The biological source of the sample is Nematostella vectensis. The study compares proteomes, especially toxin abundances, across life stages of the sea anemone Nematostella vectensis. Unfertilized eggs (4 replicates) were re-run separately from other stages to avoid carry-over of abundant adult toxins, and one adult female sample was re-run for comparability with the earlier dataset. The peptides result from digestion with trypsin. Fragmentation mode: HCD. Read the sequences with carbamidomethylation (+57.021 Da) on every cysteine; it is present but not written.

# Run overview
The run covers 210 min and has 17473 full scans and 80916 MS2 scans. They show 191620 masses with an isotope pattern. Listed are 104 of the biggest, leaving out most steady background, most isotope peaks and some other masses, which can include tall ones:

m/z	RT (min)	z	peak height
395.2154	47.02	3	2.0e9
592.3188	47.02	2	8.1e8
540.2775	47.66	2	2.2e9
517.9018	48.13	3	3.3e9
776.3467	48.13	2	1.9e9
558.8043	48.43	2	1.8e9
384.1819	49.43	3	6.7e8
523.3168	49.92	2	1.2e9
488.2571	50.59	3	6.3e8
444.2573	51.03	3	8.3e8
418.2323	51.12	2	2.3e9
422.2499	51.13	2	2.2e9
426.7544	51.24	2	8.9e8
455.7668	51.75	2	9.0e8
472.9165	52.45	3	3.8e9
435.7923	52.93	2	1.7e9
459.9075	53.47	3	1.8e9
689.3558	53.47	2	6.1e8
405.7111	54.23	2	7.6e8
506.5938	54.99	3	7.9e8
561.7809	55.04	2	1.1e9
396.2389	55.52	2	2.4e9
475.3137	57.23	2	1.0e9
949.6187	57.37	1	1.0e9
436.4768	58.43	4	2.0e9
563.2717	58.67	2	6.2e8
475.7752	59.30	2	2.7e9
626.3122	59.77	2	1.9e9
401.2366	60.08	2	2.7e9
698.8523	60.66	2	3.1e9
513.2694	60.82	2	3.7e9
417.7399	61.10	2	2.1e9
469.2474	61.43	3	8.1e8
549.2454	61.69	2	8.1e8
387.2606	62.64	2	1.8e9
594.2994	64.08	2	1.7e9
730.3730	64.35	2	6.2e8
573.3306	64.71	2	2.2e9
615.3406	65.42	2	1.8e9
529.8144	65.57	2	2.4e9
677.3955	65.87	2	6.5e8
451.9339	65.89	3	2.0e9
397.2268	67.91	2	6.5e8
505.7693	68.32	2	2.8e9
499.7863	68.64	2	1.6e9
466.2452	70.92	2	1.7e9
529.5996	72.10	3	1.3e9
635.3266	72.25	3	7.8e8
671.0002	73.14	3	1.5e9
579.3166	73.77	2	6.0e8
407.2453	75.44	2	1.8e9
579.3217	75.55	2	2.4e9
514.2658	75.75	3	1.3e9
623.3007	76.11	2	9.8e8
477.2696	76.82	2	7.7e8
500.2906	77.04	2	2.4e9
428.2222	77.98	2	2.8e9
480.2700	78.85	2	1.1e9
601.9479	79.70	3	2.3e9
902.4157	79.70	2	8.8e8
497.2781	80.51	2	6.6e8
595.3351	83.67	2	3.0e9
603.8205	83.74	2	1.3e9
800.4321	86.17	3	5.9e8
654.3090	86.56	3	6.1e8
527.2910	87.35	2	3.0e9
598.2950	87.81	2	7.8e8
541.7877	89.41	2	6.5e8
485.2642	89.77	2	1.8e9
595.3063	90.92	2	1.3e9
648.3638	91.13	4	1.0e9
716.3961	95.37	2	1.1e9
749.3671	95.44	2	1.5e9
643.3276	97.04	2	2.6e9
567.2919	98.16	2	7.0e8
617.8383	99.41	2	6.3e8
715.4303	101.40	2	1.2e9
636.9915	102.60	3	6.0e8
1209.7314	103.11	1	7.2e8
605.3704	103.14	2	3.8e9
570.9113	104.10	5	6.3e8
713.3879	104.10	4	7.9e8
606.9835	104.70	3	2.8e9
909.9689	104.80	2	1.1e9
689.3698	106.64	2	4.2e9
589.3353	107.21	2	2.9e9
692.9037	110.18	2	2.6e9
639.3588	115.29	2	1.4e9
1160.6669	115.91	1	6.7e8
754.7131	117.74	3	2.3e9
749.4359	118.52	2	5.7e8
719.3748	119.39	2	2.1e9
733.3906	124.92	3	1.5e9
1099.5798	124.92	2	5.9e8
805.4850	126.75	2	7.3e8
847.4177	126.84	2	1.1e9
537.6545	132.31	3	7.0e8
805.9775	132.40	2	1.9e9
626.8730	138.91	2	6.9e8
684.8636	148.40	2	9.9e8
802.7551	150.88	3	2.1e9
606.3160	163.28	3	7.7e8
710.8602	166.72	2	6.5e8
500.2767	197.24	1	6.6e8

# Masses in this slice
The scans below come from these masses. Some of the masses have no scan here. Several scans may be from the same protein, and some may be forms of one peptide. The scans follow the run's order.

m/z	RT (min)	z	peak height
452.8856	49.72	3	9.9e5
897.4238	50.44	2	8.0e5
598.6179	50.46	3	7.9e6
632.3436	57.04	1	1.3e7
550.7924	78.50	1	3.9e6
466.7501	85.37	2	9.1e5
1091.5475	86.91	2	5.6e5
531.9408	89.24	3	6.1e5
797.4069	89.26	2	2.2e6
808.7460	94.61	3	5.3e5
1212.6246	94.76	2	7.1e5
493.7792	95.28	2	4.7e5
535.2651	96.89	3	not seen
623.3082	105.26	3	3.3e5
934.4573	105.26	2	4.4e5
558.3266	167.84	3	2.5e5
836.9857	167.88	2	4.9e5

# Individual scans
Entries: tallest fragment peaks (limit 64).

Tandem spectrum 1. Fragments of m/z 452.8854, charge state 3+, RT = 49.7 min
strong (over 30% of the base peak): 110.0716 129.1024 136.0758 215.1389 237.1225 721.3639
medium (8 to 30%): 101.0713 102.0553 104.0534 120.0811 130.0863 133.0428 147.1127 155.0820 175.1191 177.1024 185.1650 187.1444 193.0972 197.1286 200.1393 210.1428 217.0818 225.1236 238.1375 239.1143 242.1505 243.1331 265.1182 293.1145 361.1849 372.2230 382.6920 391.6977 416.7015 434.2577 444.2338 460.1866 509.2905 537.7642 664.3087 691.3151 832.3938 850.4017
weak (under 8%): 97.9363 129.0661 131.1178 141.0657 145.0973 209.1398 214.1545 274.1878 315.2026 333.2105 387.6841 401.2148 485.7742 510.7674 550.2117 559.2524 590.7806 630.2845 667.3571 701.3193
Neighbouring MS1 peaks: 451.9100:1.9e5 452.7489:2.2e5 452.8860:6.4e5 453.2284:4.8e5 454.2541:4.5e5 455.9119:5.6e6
Leading candidate: TYEIEPDHGPAK (0.99)
Source protein: phenylalanine 4-monooxygenase (NEMVEDRAFT_v1g237576, A7SX22)
Ion assignments: 237.12: a2; 129.10: y1-H2O; 136.08: immonium Y; 110.07: immonium H; 215.14: int. EI-CO; 721.36: y7; 147.11: y1; 361.18: y7^2; 102.06: immonium E; 265.12: b2; 537.76: y10-H2O^2; 416.70: y8-H2O^2; 130.09: y1-NH3; 225.12: int. EI-H2O; 293.11: int. YE; 243.13: int. EI; 372.22: y4; 155.08: int. GP; 850.40: y8; 832.39: y8-H2O; 200.14: y2-H2O; 315.20: y3

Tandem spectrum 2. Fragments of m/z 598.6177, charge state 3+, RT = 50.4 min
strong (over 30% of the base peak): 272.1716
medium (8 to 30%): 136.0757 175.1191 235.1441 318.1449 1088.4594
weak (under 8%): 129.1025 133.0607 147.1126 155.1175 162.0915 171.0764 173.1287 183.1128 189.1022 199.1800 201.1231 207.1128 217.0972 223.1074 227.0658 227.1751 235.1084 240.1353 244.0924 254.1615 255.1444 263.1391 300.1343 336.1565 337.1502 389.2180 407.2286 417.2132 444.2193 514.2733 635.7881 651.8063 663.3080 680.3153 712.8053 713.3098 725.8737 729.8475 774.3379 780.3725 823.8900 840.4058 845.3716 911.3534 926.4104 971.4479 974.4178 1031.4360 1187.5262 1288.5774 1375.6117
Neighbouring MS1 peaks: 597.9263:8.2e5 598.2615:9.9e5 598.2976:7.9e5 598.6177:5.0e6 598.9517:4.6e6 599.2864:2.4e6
Leading candidate: SFTTGSSSSLGYYSPPR (0.90)
Source protein: Uncharacterized protein (NEMVEDRAFT_v1g247740, A7SW49)
Ion assignments: 272.17: y2; 318.14: b3-H2O; 175.12: y1; 136.08: immonium Y; 173.13: int. SL-CO; 207.11: a2; 217.10: b2-H2O; 235.11: b2; 255.14: y2-NH3; 729.85: y14^2; 254.16: y2-H2O; 201.12: int. SL; 780.37: y15^2; 336.16: b3; 183.11: int. SL-H2O

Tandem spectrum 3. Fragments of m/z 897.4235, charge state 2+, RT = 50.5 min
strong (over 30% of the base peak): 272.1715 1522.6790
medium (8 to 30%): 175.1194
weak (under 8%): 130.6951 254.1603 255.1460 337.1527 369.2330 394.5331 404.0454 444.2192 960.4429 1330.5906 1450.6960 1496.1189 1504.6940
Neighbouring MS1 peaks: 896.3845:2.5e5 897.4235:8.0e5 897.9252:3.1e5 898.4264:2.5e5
Leading candidate: SFTTGSSSSLGYYSPPR (0.60)
Source protein: Uncharacterized protein (NEMVEDRAFT_v1g247740, A7SW49), if the peptide is right
Ion assignments: 272.17: y2; 1522.68: b15; 175.12: y1; 255.15: y2-NH3; 254.16: y2-H2O

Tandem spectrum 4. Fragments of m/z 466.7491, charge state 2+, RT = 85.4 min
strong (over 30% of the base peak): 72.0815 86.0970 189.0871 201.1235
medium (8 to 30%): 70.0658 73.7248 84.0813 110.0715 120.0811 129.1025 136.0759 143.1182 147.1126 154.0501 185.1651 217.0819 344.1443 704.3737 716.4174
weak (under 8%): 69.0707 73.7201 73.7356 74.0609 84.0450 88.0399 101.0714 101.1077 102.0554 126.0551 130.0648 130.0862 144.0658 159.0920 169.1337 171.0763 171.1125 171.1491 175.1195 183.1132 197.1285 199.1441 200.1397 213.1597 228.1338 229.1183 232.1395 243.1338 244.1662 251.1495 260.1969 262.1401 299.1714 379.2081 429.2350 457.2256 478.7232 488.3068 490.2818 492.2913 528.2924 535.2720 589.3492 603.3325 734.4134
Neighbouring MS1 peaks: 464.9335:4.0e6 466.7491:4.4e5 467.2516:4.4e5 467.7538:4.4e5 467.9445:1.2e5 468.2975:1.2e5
Leading candidate: SELDDILK (0.99)
Source protein: DNA helicase (NEMVEDRAFT_v1g229706, A7S9J4)
Ion assignments: 86.10: immonium L/I; 189.09: a2; 217.08: b2; 147.11: y1; 716.42: y6; 129.10: y1-H2O; 344.14: int. LDD; 84.08: immonium K-NH3; 603.33: y5; 102.06: immonium E; 130.09: y1-NH3; 260.20: y2; 84.05: immonium E-H2O; 88.04: immonium D; 488.31: y4; 457.23: int. LDDI; 101.11: immonium K

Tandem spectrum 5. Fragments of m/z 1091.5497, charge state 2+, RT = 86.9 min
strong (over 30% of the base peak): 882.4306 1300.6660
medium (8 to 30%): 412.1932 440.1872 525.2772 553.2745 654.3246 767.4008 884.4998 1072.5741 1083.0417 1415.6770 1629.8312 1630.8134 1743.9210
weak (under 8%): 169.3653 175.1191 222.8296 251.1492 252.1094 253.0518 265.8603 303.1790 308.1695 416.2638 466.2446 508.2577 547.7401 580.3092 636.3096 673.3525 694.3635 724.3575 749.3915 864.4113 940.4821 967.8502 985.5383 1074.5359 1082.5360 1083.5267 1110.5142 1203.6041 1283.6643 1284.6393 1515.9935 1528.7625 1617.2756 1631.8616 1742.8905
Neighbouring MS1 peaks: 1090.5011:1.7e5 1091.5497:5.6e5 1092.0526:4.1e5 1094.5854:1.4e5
Leading candidate: STNHLTLDPMSTPGNSLLQR (0.75)
Ion assignments: 1300.67: y12; 882.43: b8; 553.27: b5; 1629.83: y15; 440.19: b4; 884.50: y8; 1415.68: y13; 412.19: a4; 654.32: b6; 525.28: a5; 1083.04: precursor-NH3^2; 767.40: b7; 1072.57: y10; 749.39: b7-H2O; 1742.89: y16; 636.31: b6-H2O; 864.41: b8-H2O; 1082.54: precursor-H2O^2; 1528.76: y14; 985.54: y9; 940.48: b18^2; 251.15: int. HL; 175.12: y1; 1203.60: y11; 1283.66: y12-NH3; 252.11: int. NH; 416.26: y3; 1110.51: b10; 303.18: y2

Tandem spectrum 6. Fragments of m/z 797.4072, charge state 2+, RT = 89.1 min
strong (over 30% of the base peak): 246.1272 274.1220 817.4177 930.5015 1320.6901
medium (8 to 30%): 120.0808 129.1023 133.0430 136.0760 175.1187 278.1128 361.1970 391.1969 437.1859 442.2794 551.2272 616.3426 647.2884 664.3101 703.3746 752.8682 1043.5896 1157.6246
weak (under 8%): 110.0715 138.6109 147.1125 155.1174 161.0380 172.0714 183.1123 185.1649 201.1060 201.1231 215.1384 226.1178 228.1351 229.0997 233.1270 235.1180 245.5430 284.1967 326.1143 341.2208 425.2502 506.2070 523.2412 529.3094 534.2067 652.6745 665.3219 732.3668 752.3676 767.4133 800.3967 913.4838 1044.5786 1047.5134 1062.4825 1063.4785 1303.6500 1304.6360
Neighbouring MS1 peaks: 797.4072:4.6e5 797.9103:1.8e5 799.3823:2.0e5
Leading candidate: CIYNLLNSSSPAVR (0.99)
Source protein: Coatomer subunit beta (NEMVEDRAFT_v1g124098, A7SMS0)
Ion assignments: 246.13: a2; 930.50: y9; 274.12: b2; 817.42: y8; 1320.69: y12; 703.37: y7; 1157.62: y11; 442.28: y4; 175.12: y1; 136.08: immonium Y; 551.23: b4; 278.11: int. YN; 1043.59: y10; 437.19: b3; 647.29: b5-NH3; 664.31: b5; 391.20: int. IYN; 616.34: y6; 133.04: a1; 228.14: int. NL; 529.31: y5; 425.25: y4-NH3; 800.40: y8-NH3; 534.21: b4-NH3; 341.22: int. NLL

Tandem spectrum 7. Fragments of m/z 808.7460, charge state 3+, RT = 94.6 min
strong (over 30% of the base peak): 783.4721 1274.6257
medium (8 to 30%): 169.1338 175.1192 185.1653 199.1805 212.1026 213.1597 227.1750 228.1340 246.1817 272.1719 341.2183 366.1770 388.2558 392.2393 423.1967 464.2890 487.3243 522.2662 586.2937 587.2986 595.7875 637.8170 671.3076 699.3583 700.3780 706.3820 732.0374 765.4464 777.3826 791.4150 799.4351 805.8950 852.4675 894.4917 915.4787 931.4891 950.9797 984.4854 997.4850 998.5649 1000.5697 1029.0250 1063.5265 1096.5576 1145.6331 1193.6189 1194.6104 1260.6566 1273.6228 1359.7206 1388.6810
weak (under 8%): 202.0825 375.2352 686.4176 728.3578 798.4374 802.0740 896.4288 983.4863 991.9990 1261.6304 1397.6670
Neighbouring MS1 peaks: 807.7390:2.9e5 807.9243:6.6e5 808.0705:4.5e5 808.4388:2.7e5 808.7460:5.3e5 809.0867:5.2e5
Leading candidate: LVTADGTYATQSAFSQPGAAVGLAK (0.90)
Source protein: Coatomer subunit beta (NEMVEDRAFT_v1g124098, A7SMS0)
Ion assignments: 783.47: y9; 185.17: a2; 213.16: b2; 998.56: y11; 392.24: y9^2; 1145.63: y12; 341.22: int. AVGL; 388.26: y4; 487.32: y5; 228.13: int. AVG; 686.42: y8

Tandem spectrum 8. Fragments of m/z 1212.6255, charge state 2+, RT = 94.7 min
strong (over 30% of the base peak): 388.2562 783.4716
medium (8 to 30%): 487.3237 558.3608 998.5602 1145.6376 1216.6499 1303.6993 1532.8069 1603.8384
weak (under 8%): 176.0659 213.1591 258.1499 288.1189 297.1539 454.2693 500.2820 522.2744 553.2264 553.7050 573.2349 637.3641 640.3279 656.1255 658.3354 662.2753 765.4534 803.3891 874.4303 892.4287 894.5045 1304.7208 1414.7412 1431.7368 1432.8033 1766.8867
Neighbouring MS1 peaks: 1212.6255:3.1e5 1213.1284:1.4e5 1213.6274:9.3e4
Same neutral mass as scan 7, in a different charge state and at about the same time. The peaks in common include that scan's b2, y4, y5, y9, y11 and y12.
Leading candidate: LVTADGTYATQSAFSQPGAAVGLAK (0.99)
Source protein: Coatomer subunit beta (NEMVEDRAFT_v1g124098, A7SMS0)
Ion assignments: 783.47: y9; 388.26: y4; 1532.81: y16; 998.56: y11; 1303.70: y14; 1145.64: y12; 558.36: y6; 1603.84: y17; 487.32: y5; 1216.65: y13; 213.16: b2; 1766.89: y18; 640.33: b7-H2O; 894.50: y10-NH3; 803.39: b8-H2O; 874.43: b9-H2O; 1414.74: y15-NH3; 1431.74: y15; 658.34: b7; 297.15: int. PGAA; 288.12: int. TAD; 892.43: b9

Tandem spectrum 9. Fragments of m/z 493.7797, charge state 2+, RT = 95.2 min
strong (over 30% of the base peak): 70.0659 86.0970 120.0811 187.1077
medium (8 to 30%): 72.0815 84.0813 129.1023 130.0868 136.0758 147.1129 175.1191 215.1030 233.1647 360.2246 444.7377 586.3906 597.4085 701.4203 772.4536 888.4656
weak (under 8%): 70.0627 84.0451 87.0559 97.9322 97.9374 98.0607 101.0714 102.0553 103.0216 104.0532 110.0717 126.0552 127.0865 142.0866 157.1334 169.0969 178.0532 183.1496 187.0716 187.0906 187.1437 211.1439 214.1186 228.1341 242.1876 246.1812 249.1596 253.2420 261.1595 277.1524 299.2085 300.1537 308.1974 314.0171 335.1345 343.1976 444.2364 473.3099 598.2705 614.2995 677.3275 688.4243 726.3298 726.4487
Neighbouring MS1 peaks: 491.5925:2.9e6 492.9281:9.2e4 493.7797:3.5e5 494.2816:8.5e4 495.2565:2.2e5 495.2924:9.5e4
Leading candidate: DVADLLNVK (0.99)
Source protein: Translin (NEMVEDRAFT_v1g215929, A7SQQ6)
Ion assignments: 187.11: a2; 86.10: immonium L/I; 129.10: y1-H2O; 215.10: b2; 72.08: immonium V; 147.11: y1; 772.45: y7; 84.08: immonium K-NH3; 130.09: y1-NH3; 360.22: y3; 586.39: y5; 701.42: y6; 473.31: y4; 343.20: y3-NH3; 300.15: int. ADL; 228.13: int. LN; 214.12: int. NV; 187.07: int. AD; 87.06: immonium N; 246.18: y2

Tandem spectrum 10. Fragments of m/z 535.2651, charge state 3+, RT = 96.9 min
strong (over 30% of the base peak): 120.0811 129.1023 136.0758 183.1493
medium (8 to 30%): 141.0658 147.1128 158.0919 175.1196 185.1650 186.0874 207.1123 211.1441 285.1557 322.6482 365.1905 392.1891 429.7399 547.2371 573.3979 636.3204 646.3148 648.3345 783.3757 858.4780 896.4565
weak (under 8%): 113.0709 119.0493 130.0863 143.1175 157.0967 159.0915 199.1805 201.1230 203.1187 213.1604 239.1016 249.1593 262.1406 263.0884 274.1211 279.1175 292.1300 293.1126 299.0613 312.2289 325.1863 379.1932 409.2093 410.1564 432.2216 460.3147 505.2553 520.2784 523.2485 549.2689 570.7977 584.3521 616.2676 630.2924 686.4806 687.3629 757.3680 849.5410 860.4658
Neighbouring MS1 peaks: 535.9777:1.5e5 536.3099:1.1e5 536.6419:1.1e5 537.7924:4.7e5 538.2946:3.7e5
Leading candidate: NAFMMLIHVDQER (0.90)
Source protein: Coatomer subunit beta (NEMVEDRAFT_v1g124098, A7SMS0)
Ion assignments: 120.08: immonium F; 547.24: y4; 783.38: y6; 392.19: y6^2; 158.09: a2; 646.31: y5; 175.12: y1; 896.46: y7; 186.09: b2; 636.32: y10^2; 570.80: y9^2; 410.16: int. FMM; 432.22: y3

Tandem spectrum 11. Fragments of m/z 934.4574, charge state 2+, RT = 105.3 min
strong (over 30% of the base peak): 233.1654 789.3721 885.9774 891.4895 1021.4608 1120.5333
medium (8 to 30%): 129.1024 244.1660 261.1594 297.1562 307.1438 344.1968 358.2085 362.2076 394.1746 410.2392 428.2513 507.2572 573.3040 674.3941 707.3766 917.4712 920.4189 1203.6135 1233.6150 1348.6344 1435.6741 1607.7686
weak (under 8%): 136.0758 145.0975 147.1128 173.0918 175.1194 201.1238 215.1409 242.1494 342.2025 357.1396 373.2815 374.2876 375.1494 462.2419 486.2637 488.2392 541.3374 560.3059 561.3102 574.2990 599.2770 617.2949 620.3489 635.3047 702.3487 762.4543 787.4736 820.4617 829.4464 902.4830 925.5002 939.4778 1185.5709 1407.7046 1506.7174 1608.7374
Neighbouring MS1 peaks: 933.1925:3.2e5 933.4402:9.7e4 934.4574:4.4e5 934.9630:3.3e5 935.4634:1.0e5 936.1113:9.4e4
Leading candidate: FLTASDLVTMSESQNPK (0.99)
Source protein: m7GpppN-mRNA hydrolase NUDT17 (NEMVEDRAFT_v1g129748, A7SSD4)
Ion assignments: 1021.46: y9; 1120.53: y10; 789.37: y7; 233.17: a2; 261.16: b2; 920.42: y8; 244.17: y2; 1435.67: y13; 344.20: b3-H2O; 358.21: y3; 573.30: y5; 1233.62: y11; 362.21: b3; 1348.63: y12; 129.10: y1-H2O; 1607.77: y15; 1506.72: y14; 617.29: b6-H2O; 147.11: y1; 215.14: int. LT; 201.12: int. VT; 486.26: y4; 173.09: int. TA; 702.35: y6; 635.30: b6; 375.15: int. TASD; 145.10: int. TA-CO; 829.45: b8-H2O

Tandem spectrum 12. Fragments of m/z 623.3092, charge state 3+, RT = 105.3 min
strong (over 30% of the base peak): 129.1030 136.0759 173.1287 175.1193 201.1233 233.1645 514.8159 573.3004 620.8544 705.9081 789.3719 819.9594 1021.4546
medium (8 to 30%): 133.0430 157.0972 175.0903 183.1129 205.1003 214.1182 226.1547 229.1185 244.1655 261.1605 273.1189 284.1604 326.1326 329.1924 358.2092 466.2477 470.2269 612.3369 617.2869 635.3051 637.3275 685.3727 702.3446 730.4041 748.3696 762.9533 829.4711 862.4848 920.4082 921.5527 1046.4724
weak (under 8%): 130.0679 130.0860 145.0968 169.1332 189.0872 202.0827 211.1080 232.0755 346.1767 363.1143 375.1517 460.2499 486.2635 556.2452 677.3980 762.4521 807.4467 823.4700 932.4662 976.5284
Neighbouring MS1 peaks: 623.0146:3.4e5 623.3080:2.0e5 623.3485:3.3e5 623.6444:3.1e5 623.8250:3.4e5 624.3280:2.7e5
The same neutral mass as scan 11, at another charge and at about the same time. Shared peaks include that scan's y2, y3, y4, y5, y6, y7, y8 and y9.
Leading candidate: FLTASDLVTMSESQNPK (0.99)
Source protein: m7GpppN-mRNA hydrolase NUDT17 (NEMVEDRAFT_v1g129748, A7SSD4)
Ion assignments: 789.37: y7; 573.30: y5; 233.16: a2; 1021.45: y9; 129.10: y1-H2O; 920.41: y8; 244.17: y2; 261.16: b2; 702.34: y6; 358.21: y3; 617.29: b6-H2O; 635.31: b6; 226.15: y2-H2O; 486.26: y4; 375.15: int. TASD; 130.09: y1-NH3

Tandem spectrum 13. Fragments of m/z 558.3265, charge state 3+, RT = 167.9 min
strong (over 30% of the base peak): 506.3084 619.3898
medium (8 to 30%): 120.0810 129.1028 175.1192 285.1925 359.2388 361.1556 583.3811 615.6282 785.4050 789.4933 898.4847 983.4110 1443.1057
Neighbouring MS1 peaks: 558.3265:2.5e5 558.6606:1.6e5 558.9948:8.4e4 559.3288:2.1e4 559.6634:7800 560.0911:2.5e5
Leading candidate: FFIFLLLCLFLAR (0.90)
Source protein: Sec1 family domain-containing protein 2 (NEMVEDRAFT_v1g114149, A7SDD3)
Ion assignments: 506.31: y4; 619.39: y5; 120.08: immonium F; 359.24: y3; 175.12: y1

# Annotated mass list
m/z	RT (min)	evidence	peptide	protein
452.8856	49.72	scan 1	TYEIEPDHGPAK	phenylalanine 4-monooxygenase (A7SX22)
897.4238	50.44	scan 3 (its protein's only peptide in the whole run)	SFTTGSSSSLGYYSPPR (uncertain)	Uncharacterized protein (A7SW49), if the peptide is right (rests on one peptide)
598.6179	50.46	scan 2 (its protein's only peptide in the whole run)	SFTTGSSSSLGYYSPPR	Uncharacterized protein (A7SW49) (rests on one peptide)
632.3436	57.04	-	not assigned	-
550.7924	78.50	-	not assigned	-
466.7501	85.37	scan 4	SELDDILK	DNA helicase (A7S9J4)
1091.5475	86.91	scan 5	STNHLTLDPMSTPGNSLLQR (uncertain)	-
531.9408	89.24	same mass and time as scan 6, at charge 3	CIYNLLNSSSPAVR	Coatomer subunit beta (A7SMS0)
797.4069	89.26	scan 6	CIYNLLNSSSPAVR	Coatomer subunit beta (A7SMS0)
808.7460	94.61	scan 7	LVTADGTYATQSAFSQPGAAVGLAK	Coatomer subunit beta (A7SMS0)
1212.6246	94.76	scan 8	LVTADGTYATQSAFSQPGAAVGLAK	Coatomer subunit beta (A7SMS0)
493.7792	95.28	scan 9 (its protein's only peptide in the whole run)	DVADLLNVK	Translin (A7SQQ6) (rests on one peptide)
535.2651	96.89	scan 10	NAFMMLIHVDQER	Coatomer subunit beta (A7SMS0)
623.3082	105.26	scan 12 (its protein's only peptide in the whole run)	FLTASDLVTMSESQNPK	m7GpppN-mRNA hydrolase NUDT17 (A7SSD4) (rests on one peptide)
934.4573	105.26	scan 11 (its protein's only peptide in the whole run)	FLTASDLVTMSESQNPK	m7GpppN-mRNA hydrolase NUDT17 (A7SSD4) (rests on one peptide)
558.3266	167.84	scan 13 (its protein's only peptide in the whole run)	FFIFLLLCLFLAR	Sec1 family domain-containing protein 2 (A7SDD3) (rests on one peptide)
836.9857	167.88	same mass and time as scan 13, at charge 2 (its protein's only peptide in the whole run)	FFIFLLLCLFLAR	Sec1 family domain-containing protein 2 (A7SDD3) (rests on one peptide)

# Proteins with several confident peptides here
- Scans 6, 7, 8 and 10: 3 peptides of Coatomer subunit beta (NEMVEDRAFT_v1g124098, A7SMS0). These scans cover residues 193-205, 249-262 and 518-542 of its 961 residues.